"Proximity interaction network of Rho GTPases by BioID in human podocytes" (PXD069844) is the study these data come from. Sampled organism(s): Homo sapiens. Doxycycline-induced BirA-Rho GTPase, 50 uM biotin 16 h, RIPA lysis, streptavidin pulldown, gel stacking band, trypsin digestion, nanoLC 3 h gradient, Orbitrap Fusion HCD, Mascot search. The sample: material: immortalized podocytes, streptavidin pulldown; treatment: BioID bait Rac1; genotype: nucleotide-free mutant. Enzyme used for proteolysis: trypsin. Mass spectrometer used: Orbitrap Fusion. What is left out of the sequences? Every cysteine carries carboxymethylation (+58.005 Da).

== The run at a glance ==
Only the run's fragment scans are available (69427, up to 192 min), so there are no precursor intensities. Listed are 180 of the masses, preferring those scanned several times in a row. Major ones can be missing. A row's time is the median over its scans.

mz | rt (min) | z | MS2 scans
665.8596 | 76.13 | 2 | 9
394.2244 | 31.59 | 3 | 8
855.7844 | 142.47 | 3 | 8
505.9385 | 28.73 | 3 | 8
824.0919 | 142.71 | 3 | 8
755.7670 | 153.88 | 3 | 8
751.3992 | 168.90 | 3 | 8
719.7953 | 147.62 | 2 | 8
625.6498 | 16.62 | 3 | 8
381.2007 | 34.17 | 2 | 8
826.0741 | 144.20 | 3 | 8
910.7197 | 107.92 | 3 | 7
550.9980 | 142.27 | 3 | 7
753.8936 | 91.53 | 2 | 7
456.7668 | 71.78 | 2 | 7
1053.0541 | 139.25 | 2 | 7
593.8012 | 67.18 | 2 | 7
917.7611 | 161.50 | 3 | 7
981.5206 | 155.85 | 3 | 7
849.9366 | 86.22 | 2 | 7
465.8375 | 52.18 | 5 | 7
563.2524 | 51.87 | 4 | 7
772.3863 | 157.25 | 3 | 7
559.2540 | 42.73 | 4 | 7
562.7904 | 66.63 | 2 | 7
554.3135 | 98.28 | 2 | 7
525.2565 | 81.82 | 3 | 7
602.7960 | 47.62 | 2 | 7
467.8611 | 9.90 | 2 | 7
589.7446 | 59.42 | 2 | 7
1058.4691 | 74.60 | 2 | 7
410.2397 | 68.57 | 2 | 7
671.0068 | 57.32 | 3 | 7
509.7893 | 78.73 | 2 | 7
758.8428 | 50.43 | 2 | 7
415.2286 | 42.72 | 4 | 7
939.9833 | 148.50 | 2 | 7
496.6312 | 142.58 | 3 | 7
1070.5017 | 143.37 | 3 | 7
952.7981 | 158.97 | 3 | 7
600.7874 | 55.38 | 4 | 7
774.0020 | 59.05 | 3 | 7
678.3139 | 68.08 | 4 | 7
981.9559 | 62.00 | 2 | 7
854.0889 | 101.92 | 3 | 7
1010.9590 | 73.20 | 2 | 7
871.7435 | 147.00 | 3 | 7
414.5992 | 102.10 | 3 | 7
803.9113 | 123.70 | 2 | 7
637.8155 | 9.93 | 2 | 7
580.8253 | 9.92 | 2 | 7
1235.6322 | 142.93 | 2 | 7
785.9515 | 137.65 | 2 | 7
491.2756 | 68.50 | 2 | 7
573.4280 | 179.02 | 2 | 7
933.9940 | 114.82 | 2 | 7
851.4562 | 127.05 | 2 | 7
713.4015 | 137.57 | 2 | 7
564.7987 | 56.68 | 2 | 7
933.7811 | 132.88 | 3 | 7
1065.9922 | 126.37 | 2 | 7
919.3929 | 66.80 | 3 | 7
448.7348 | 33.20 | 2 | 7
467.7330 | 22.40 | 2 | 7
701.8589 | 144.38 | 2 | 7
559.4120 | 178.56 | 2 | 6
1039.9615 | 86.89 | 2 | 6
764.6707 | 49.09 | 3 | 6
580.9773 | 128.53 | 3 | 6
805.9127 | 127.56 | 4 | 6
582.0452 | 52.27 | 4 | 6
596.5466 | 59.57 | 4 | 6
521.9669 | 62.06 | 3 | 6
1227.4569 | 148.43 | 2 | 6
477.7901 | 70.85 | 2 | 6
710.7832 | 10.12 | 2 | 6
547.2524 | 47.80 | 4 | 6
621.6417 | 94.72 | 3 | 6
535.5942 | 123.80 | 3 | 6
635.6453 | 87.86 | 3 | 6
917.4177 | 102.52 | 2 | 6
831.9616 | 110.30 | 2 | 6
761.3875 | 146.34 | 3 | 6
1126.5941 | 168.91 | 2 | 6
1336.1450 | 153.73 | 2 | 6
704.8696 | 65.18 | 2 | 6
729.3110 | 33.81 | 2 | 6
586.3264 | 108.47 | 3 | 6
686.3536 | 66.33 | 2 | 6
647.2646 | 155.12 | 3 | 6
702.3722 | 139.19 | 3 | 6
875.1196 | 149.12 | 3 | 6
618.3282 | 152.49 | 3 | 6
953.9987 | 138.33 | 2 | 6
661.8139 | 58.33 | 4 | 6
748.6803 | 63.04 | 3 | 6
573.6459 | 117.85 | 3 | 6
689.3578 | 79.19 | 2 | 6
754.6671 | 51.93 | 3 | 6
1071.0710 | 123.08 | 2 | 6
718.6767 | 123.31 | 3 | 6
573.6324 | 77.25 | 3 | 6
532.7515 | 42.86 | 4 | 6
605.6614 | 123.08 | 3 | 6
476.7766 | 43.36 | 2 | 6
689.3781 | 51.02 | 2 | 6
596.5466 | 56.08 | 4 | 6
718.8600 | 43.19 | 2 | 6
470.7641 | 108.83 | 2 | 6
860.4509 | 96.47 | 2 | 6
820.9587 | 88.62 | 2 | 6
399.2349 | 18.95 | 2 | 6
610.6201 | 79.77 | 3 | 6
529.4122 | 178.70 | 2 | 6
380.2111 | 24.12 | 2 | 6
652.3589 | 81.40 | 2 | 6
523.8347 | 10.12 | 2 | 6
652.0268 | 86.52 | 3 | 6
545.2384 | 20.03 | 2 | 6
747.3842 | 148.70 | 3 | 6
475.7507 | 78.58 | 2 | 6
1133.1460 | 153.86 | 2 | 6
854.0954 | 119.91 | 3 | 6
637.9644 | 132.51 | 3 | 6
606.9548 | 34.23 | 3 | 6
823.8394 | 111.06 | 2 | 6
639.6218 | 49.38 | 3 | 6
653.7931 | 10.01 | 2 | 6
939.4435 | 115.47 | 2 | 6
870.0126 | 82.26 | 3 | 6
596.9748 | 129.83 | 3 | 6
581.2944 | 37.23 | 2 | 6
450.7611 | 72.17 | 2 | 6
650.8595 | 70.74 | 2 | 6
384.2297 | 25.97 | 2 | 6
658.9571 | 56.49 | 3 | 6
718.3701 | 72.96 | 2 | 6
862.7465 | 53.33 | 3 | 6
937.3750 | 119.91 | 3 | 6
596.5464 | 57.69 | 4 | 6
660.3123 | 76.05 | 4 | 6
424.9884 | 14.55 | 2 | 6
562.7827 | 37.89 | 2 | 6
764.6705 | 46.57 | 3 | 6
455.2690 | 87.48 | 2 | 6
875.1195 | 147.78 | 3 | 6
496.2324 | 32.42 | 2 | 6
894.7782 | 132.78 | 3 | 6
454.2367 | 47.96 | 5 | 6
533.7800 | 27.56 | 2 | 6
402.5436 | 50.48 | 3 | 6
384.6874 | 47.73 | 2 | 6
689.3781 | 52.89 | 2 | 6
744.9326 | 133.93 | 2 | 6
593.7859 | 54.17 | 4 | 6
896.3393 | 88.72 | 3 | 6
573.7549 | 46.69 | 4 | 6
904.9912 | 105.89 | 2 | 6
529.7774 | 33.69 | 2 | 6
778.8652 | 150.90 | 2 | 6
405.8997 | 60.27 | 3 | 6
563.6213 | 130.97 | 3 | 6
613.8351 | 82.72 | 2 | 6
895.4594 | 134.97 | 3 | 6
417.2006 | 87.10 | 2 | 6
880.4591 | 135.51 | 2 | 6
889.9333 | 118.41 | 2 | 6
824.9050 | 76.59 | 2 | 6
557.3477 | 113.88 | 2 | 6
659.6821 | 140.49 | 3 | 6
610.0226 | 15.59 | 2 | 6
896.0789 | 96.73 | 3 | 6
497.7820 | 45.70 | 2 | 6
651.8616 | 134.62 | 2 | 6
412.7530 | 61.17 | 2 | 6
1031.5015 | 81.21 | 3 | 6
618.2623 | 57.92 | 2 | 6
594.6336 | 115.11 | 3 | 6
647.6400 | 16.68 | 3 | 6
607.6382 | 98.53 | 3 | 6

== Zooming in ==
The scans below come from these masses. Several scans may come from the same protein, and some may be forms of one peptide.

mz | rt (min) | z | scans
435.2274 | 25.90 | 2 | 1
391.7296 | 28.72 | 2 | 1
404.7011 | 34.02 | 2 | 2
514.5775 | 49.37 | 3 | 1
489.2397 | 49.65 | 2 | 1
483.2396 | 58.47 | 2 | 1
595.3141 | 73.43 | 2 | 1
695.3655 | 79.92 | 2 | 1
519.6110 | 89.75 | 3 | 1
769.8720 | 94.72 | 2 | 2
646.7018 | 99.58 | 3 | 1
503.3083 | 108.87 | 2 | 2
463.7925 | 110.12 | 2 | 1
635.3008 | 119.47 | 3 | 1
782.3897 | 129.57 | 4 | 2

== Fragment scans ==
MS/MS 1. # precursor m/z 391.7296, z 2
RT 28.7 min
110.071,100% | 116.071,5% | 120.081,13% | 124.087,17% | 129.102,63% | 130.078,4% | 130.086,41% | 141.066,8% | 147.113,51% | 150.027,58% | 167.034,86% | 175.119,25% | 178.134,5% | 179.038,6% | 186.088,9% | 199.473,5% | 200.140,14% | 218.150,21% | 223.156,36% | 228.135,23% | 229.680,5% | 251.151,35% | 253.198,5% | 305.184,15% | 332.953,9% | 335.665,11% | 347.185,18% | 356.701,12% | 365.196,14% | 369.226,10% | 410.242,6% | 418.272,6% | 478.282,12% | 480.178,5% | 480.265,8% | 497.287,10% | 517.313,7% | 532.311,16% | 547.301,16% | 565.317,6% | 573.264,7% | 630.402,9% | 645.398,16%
Suggested sequence: HLNLSAK
Reliability: 99%
Other candidates: none
Source protein: Rho GTPase-activating protein 42 (ARHGAP42, A6NI28) (or a close relative)
Ion assignments:
110.071 → Imm-H
129.102 → y1-H2O
130.086 → y1-NH3
147.113 → y1
200.140 → y2-H2O
218.150 → y2
223.156 → a2
228.135 → int LN
251.151 → b2
305.184 → y3
347.185 → b3-H2O
365.196 → b3
418.272 → y4
478.282 → b4
532.311 → y5
547.301 → b5-H2O
565.317 → b5
645.398 → y6

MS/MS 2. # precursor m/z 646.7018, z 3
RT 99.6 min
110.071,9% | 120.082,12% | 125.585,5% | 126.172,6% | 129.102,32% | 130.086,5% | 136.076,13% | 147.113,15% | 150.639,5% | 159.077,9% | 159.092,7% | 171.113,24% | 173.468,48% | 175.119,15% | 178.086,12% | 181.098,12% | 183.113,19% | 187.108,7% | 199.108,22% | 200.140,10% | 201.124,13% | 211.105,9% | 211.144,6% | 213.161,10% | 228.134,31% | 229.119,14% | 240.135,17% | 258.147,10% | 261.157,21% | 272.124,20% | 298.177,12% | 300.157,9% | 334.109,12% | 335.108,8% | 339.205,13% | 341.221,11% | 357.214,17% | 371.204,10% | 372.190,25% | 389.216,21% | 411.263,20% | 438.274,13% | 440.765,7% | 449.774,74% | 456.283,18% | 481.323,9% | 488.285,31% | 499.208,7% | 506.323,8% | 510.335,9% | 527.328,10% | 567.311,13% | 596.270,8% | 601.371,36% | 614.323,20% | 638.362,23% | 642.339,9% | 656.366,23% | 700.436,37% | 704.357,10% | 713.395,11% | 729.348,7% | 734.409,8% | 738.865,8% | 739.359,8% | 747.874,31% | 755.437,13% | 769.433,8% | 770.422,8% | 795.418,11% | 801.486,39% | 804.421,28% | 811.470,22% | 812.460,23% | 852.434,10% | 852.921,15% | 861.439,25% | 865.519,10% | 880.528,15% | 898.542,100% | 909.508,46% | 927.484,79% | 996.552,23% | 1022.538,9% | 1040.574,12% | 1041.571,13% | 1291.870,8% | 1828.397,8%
Suggested sequence: EKVVAEVGDIPTVLVQNK
Reliability: 99%
Other candidates: none
Source protein: Ras-related protein Rab-23 (RAB23, Q9ULC3)
Ion assignments:
129.102 → y1-H2O
130.086 → y1-NH3
147.113 → y1
171.113 → int VA
181.098 → int PT-H2O
183.113 → int TV-H2O
199.108 → int PT
200.140 → int VQ-CO
201.124 → int TV
211.144 → int IP
213.161 → int VL
228.134 → int VQ
229.119 → int EV
240.135 → b2-H2O
258.147 → b2
261.157 → y2
272.124 → int VGD
298.177 → int PTV
300.157 → int VAE
339.205 → b3-H2O
341.221 → int LVQ
357.214 → b3
371.204 → y3-H2O
372.190 → y3-NH3
389.216 → y3
411.263 → int IPTV
438.274 → b4-H2O
440.765 → y8-H2O(2+)
449.774 → y8(2+)
456.283 → b4
488.285 → y4
506.323 → y9(2+)
510.335 → int PTVLV
527.328 → b5
601.371 → y5
638.362 → b6-H2O
656.366 → b6
700.436 → y6
755.437 → b7
795.418 → b8-NH3
801.486 → y7
812.460 → b8
880.528 → y8-H2O
898.542 → y8
927.484 → b9
1040.574 → b10
1041.571 → b10 iso1

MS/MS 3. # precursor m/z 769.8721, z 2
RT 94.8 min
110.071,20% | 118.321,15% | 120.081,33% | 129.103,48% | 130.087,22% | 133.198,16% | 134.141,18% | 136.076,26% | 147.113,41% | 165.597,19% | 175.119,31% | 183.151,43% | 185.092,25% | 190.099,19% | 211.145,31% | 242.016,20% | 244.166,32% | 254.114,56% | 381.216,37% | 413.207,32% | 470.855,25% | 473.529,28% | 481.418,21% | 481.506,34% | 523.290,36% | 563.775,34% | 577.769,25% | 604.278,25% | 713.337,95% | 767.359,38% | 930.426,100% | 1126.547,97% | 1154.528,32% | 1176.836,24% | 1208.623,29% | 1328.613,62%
Suggested sequence: LPS(+27.99)SPVYEDAASFK
Reliability: 45%
Other candidates: LPSS(+27.99)PVYEDAASFK (45%)
Source protein: Src substrate cortactin (CTTN, Q14247)
Ion assignments, assuming the first:
120.081 → Imm-F
129.103 → y1-H2O
130.087 → y1-NH3
136.076 → Imm-Y
147.113 → y1
183.151 → a2
185.092 → int SP
211.145 → b2
381.216 → y3
413.207 → b4
523.290 → y5
563.775 → y10(2+)
713.337 → y13(2+)
767.359 → y7
930.426 → y8
1126.547 → y10
1328.613 → y12

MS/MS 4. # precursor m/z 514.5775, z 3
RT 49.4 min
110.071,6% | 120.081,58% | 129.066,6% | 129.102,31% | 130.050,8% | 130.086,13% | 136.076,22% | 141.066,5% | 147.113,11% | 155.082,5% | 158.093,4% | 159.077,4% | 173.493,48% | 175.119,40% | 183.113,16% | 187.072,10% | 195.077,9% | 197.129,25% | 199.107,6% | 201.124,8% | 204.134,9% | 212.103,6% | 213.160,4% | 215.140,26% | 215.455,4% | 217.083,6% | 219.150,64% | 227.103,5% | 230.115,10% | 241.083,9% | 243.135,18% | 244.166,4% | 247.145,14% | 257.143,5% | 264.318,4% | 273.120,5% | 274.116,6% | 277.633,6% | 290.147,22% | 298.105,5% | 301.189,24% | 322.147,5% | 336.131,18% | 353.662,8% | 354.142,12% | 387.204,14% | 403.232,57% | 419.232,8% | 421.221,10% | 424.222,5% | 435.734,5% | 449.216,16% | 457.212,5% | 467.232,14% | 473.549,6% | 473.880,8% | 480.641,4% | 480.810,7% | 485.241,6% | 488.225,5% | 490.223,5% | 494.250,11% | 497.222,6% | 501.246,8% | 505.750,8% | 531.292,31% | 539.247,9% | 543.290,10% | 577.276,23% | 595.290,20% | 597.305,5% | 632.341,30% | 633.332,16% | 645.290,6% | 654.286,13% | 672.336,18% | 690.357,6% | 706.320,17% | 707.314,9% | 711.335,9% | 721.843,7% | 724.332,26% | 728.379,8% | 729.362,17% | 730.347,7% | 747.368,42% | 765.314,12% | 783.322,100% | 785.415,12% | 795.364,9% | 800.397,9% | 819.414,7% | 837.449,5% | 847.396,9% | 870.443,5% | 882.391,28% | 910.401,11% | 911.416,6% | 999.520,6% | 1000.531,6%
Suggested sequence: ESHLQEADTQIDR
Reliability: 99%
Other candidates: none
Source protein: Rho GTPase-activating protein 42 (ARHGAP42, A6NI28)
Ion assignments:
110.071 → Imm-H
158.093 → y1-NH3
175.119 → y1
217.083 → b2
257.143 → y4-H2O(2+)
273.120 → y2-NH3
290.147 → y2
336.131 → b3-H2O
353.662 → b6-H2O(2+)
354.142 → b3
403.232 → y3
449.216 → b4-H2O
467.232 → b4
497.222 → b9-H2O(2+)
531.292 → y4
577.276 → b5-H2O
595.290 → b5
632.341 → y5
706.320 → b6-H2O
707.314 → b6-NH3
724.332 → b6
729.362 → y6-H2O
730.347 → y6-NH3
747.368 → y6
795.364 → b7
800.397 → y7-H2O
910.401 → b8
Probable second peptide in the scan: FVEDDNYK [z=2] - y1 147.113, b2 247.145, y3 424.222, y4 539.247, y6 783.322, y7 882.391

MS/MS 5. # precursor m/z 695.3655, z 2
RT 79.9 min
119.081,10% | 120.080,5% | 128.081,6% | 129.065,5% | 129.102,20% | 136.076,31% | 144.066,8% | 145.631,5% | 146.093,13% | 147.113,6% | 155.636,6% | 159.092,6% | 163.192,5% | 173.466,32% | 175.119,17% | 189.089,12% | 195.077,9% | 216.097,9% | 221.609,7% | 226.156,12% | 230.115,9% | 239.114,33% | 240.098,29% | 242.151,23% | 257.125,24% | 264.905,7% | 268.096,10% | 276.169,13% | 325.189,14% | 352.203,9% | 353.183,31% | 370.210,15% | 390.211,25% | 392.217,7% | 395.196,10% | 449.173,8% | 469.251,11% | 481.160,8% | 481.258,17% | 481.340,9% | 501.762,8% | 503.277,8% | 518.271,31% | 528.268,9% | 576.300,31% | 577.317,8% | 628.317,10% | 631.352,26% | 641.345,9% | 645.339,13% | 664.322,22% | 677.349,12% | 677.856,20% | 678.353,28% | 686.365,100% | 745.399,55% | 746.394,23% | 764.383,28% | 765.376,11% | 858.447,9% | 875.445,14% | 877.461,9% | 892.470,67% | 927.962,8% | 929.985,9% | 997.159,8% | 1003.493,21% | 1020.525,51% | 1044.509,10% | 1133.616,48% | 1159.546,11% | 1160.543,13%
Suggested sequence: QQLQFNLQNTR
Reliability: 99%
Other candidates: none
Source protein: Rho GTPase-activating protein 42 (ARHGAP42, A6NI28)
Ion assignments:
120.080 → Imm-F
175.119 → y1
216.097 → int NT
239.114 → b2-H2O
240.098 → b2-NH3
242.151 → int QL
257.125 → b2
276.169 → y2
352.203 → b3-H2O
353.183 → b3-NH3
370.210 → b3
390.211 → y3
501.762 → y8-H2O(2+)
518.271 → y4
628.317 → b5-NH3
631.352 → y5
645.339 → b5
686.365 → precursor-H2O(2+)
745.399 → y6
875.445 → y7-NH3
892.470 → y7
1003.493 → y8-NH3
1020.525 → y8
1133.616 → y9

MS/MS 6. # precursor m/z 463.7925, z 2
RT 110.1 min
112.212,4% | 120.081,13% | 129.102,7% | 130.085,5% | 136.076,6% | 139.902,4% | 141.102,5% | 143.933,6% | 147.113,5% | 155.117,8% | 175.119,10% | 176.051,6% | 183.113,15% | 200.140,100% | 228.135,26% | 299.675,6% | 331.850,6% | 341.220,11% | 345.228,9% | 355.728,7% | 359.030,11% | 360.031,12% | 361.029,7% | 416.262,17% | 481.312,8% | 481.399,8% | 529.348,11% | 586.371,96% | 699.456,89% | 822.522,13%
Suggested sequence: NLLGLALGR
Reliability: 99%
Other candidates: none
Source protein: Ribonuclease P protein subunit p25-like protein (RPP25L, Q8N5L8)
Ion assignments:
175.119 → y1
200.140 → a2
228.135 → b2
341.220 → b3
345.228 → y3
416.262 → y4
529.348 → y5
586.371 → y6
699.456 → y7

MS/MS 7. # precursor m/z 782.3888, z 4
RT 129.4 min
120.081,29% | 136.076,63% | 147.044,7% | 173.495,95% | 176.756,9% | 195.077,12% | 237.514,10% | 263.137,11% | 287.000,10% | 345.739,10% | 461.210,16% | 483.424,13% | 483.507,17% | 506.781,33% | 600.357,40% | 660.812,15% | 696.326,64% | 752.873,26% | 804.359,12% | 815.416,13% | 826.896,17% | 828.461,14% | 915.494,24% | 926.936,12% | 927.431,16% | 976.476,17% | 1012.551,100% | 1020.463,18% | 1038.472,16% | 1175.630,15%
Suggested sequence: AEHSHELSFPQGAIFSNVYPSVEPGWLK
Reliability: 90%
Other candidates: none
Source protein: Rho GTPase-activating protein 42 (ARHGAP42, A6NI28)
Ion assignments:
120.081 → Imm-F
136.076 → Imm-Y
506.781 → y9(2+)
600.357 → y5
660.812 → b12(2+)
696.326 → b13(2+)
752.873 → b14(2+)
804.359 → b7
828.461 → y7
915.494 → y8
926.936 → b17(2+)
927.431 → b17(2+) iso1
976.476 → b18(2+)
1012.551 → y9
1020.463 → b9-H2O
1038.472 → b9
1175.630 → y10

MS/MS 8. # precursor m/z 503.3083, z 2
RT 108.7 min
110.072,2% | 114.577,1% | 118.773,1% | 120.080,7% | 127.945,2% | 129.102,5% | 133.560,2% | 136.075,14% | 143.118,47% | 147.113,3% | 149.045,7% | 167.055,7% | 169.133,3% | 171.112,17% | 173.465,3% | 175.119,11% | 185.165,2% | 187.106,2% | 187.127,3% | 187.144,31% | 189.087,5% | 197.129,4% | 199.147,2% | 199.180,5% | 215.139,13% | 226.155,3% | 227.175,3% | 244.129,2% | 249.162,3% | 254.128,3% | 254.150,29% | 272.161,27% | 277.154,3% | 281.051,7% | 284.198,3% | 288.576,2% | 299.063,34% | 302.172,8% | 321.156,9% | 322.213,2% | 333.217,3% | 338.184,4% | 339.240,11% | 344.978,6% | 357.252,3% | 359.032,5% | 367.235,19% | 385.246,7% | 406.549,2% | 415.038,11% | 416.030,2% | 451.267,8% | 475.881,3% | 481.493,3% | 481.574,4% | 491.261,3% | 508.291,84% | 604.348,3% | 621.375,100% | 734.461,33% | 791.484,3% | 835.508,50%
Suggested sequence: GITILGLYR
Reliability: 99%
Other candidates: none
Source protein: Rho GTPase-activating protein 42 (ARHGAP42, A6NI28)
Ion assignments:
136.075 → Imm-Y
143.118 → a2
171.112 → b2
175.119 → y1
187.144 → int IT-CO
197.129 → int IT-H2O
199.180 → int IL-CO
215.139 → int IT
227.175 → int IL
249.162 → int LY-CO
254.150 → b3-H2O
272.161 → b3
277.154 → int LY
284.198 → int ILG
321.156 → y2-NH3
338.184 → y2
357.252 → a4
367.235 → b4-H2O
385.246 → b4
451.267 → y3
491.261 → y4-NH3
508.291 → y4
604.348 → y5-NH3
621.375 → y5
734.461 → y6
835.508 → y7

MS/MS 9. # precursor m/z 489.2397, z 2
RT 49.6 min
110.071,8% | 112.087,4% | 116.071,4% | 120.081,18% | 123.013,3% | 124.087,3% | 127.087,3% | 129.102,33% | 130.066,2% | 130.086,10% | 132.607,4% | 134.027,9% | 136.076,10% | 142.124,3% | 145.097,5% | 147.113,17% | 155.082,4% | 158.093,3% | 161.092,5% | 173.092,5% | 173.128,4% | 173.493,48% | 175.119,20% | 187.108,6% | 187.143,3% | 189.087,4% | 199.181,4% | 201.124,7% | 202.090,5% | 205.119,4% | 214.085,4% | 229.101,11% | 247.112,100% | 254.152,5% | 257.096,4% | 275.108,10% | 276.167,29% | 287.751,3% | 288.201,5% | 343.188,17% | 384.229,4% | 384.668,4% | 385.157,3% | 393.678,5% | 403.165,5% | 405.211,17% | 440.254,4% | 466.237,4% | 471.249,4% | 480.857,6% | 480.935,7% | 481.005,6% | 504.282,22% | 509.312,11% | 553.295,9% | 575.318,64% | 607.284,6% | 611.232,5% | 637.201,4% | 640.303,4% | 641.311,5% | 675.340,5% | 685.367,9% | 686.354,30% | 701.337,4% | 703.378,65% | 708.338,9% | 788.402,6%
Suggested sequence: CIQAVETR
Reliability: 99%
Other candidates: none
Source protein: Rho GTPase-activating protein 42 (ARHGAP42, A6NI28)
Ion assignments:
112.087 → Imm-R-NH3
134.027 → a1
158.093 → y1-NH3
175.119 → y1
247.112 → a2
257.096 → b2-H2O
275.108 → b2
276.167 → y2
343.188 → y6-H2O(2+)
385.157 → b3-H2O
403.165 → b3
405.211 → y3
504.282 → y4
575.318 → y5
685.367 → y6-H2O
686.354 → y6-NH3
703.378 → y6

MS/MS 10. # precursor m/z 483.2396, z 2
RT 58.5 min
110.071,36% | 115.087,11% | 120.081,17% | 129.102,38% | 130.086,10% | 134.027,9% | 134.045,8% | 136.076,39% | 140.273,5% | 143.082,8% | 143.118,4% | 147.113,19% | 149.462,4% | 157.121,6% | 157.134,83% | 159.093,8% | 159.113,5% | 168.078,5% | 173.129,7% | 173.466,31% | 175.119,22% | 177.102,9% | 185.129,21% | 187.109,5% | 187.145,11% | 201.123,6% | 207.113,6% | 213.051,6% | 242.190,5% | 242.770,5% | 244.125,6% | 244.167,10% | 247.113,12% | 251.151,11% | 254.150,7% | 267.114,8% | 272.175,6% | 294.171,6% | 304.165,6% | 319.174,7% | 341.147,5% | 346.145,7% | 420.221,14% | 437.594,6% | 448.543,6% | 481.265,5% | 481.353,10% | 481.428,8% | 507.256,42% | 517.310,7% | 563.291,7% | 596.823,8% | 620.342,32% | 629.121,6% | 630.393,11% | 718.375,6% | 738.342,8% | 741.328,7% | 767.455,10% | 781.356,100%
Suggested sequence: AICLSTGSR
Reliability: 99%
Other candidates: none
Source protein: Rho GTPase-activating protein 42 (ARHGAP42, A6NI28)
Ion assignments:
157.134 → a2
175.119 → y1
185.129 → b2
319.174 → y3
346.145 → b3
420.221 → y4
507.256 → y5
620.342 → y6
781.356 → y7

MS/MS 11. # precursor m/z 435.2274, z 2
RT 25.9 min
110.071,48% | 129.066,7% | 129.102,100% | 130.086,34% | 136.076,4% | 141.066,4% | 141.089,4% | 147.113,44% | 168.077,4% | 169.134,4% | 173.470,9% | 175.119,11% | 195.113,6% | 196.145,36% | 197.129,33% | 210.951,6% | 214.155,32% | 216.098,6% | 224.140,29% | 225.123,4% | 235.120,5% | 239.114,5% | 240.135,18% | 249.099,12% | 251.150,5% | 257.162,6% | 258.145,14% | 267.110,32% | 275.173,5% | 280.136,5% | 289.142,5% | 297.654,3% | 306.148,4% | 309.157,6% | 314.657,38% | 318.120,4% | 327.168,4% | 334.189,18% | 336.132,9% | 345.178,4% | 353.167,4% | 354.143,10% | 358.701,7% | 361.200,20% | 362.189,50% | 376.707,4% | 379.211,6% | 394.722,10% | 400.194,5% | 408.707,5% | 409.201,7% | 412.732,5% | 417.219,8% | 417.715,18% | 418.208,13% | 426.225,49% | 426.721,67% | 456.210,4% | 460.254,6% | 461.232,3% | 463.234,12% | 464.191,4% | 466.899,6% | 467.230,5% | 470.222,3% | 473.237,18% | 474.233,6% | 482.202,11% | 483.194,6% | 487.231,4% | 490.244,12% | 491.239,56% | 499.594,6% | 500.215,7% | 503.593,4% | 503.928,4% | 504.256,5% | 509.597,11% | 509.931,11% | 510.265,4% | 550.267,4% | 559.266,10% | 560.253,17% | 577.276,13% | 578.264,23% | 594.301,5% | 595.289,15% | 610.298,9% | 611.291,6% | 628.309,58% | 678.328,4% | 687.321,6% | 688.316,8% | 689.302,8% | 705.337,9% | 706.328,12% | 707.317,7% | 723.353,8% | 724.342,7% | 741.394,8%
Suggested sequence: QLHESQK
Reliability: 98%
Other candidates: none
Source protein: Src substrate cortactin (CTTN, Q14247)
Ion assignments:
110.071 → Imm-H
129.102 → y1-H2O
130.086 → y1-NH3
147.113 → y1
214.155 → a2
216.098 → int SQ
224.140 → b2-H2O
225.123 → b2-NH3
239.114 → int HE-CO
249.099 → int HE-H2O
251.150 → int LH
257.162 → y2-H2O
258.145 → y2-NH3
267.110 → int HE
275.173 → y2
289.142 → b5-H2O(2+)
306.148 → y5-NH3(2+)
314.657 → y5(2+)
336.132 → int HES-H2O
345.178 → y3-NH3
353.167 → b6-H2O(2+)
354.143 → int HES
361.200 → b3-H2O
362.189 → b3-NH3
379.211 → b3
426.225 → precursor-H2O(2+)
426.721 → precursor-NH3(2+)
467.230 → int LHES
473.237 → y4-H2O
482.202 → int HESQ
490.244 → b4-H2O
577.276 → b5-H2O
578.264 → b5-NH3
595.289 → b5
610.298 → y5-H2O
628.309 → y5
705.337 → b6-H2O
723.353 → b6
741.394 → y6

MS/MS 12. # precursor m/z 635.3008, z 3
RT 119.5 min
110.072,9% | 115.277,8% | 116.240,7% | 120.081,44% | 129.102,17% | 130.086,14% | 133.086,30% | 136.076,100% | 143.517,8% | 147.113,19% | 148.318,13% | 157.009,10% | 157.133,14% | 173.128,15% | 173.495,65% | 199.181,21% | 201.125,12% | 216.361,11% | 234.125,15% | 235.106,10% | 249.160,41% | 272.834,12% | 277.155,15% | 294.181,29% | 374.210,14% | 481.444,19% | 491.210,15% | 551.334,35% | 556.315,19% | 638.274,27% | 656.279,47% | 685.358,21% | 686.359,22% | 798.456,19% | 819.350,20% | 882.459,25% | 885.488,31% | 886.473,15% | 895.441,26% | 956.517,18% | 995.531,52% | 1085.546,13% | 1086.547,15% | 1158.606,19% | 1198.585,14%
Suggested sequence: EHQNFYEASLEYVFK
Reliability: 99%
Other candidates: none
Source protein: Rho GTPase-activating protein 42 (ARHGAP42, A6NI28)
Ion assignments:
110.072 → Imm-H
120.081 → Imm-F
129.102 → y1-H2O
130.086 → y1-NH3
136.076 → Imm-Y
147.113 → y1
173.128 → int SL-CO
201.125 → int SL
277.155 → y2-NH3
294.181 → y2
556.315 → y4
638.274 → b5-H2O
656.279 → b5
685.358 → y5
798.456 → y6
819.350 → b6
885.488 → y7
956.517 → y8
1085.546 → y9
1086.547 → y9 iso1

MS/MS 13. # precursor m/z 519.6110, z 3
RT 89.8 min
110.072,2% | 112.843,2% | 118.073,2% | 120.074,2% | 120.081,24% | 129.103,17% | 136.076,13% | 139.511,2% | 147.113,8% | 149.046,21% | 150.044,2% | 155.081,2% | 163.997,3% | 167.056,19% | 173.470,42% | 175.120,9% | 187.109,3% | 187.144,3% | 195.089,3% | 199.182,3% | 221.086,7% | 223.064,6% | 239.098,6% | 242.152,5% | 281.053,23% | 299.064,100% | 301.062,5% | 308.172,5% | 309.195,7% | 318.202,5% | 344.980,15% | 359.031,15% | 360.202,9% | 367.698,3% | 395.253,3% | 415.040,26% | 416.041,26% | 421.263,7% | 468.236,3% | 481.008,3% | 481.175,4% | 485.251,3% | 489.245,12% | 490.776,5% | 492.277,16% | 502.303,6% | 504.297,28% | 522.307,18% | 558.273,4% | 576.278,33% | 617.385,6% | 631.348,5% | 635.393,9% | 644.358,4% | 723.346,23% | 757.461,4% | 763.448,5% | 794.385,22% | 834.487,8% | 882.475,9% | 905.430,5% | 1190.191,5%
Suggested sequence: HGIITLQAFSEANR
Reliability: 99%
Other candidates: none
Source protein: Rho GTPase-activating protein 42 (ARHGAP42, A6NI28)
Ion assignments:
110.072 → Imm-H
120.081 → Imm-F
175.120 → y1
195.089 → b2
308.172 → b3
309.195 → b6-H2O(2+)
318.202 → b6(2+)
360.202 → y3
421.263 → b4
489.245 → y4
504.297 → b5-H2O
522.307 → b5
558.273 → y5-H2O
576.278 → y5
617.385 → b6-H2O
635.393 → b6
723.346 → y6
763.448 → b7
794.385 → y7
834.487 → b8

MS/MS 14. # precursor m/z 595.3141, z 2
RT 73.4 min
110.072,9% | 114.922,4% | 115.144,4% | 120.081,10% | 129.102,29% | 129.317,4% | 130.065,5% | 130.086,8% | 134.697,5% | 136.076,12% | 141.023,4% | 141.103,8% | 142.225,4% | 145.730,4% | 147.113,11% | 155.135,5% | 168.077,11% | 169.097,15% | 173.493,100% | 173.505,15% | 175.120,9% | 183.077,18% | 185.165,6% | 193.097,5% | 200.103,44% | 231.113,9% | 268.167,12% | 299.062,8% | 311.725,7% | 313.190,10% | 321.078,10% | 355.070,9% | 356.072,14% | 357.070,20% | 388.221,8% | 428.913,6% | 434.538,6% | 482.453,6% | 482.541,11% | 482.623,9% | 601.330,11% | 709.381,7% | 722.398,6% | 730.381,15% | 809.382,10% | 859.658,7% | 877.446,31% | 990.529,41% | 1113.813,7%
Suggested sequence: AQLFENVGSPK
Reliability: 99%
Other candidates: none
Source protein: Rho GTPase-activating protein 42 (ARHGAP42, A6NI28)
Ion assignments:
120.081 → Imm-F
129.102 → y1-H2O
130.086 → y1-NH3
147.113 → y1
183.077 → b2-NH3
200.103 → b2
313.190 → b3
388.221 → y4
601.330 → y6
730.381 → y7
877.446 → y8
990.529 → y9

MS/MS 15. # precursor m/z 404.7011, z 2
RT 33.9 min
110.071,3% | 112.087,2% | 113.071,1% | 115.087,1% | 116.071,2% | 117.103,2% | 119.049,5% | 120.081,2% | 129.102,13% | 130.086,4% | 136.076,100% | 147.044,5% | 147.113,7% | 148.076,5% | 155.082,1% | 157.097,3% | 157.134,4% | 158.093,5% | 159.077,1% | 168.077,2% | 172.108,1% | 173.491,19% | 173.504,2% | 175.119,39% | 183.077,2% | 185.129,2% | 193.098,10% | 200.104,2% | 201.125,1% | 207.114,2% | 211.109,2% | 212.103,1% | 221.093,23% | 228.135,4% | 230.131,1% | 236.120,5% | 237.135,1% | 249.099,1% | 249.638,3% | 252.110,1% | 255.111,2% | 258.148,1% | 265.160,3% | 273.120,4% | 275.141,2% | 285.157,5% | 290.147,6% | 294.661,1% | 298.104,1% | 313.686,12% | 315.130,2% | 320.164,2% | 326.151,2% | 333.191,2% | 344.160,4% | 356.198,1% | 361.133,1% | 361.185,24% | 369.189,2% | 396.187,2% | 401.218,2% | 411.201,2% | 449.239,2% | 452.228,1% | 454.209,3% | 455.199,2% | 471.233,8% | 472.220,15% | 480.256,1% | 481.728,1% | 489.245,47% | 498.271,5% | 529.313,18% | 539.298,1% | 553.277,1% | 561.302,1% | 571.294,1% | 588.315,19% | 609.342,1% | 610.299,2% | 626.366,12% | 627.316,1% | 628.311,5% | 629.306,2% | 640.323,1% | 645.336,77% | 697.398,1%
Suggested sequence: YGVQADR
Reliability: 99%
Other candidates: none
Source protein: Src substrate cortactin (CTTN, Q14247)
Ion assignments:
112.087 → Imm-R-NH3
129.102 → int GV-CO
136.076 → Imm-Y
157.097 → int GV
158.093 → y1-NH3
172.108 → int QA-CO
175.119 → y1
193.098 → a2
200.104 → int QA
221.093 → b2
228.135 → int VQ
236.120 → y4-H2O(2+)
273.120 → y2-NH3
285.157 → int GVQ
290.147 → y2
294.661 → y5(2+)
315.130 → int QAD
320.164 → b3
344.160 → y3-NH3
356.198 → int GVQA
361.185 → y3
396.187 → precursor-NH3(2+)
471.233 → y4-H2O
472.220 → y4-NH3
489.245 → y4
588.315 → y5
628.311 → y6-NH3
645.336 → y6

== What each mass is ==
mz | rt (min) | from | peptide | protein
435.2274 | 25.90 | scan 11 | QLHESQK | CTTN
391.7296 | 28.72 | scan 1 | HLNLSAK | ARHGAP42 (or a close relative)
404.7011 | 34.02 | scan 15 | YGVQADR | CTTN
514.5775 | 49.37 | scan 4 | ESHLQEADTQIDR | ARHGAP42
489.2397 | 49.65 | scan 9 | CIQAVETR | ARHGAP42
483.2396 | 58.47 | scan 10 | AICLSTGSR | ARHGAP42
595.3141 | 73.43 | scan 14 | AQLFENVGSPK | ARHGAP42
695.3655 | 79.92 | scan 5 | QQLQFNLQNTR | ARHGAP42
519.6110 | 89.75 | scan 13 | HGIITLQAFSEANR | ARHGAP42
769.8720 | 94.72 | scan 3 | LPS(+27.99)SPVYEDAASFK (site uncertain) | CTTN
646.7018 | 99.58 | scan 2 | EKVVAEVGDIPTVLVQNK | RAB23
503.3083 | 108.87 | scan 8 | GITILGLYR | ARHGAP42
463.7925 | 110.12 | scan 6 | NLLGLALGR | RPP25L
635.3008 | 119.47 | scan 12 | EHQNFYEASLEYVFK | ARHGAP42
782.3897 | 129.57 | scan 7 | AEHSHELSFPQGAIFSNVYPSVEPGWLK | ARHGAP42

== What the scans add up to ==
- Scans 1, 4, 5, 7, 8, 9, 10, 12, 13 and 14: 10 peptides of Rho GTPase-activating protein 42 (ARHGAP42, A6NI28). These scans cover residues 148-154, 157-184, 226-236, 349-362, 401-417, 596-604, 803-813 and 829-856 of its 874 residues. 1 of the peptides could also come from a close relative.
- Scans 3, 11 and 15: 3 peptides of Src substrate cortactin (CTTN, Q14247). These scans cover residues 162-168, 257-263 and 415-428 of its 550 residues.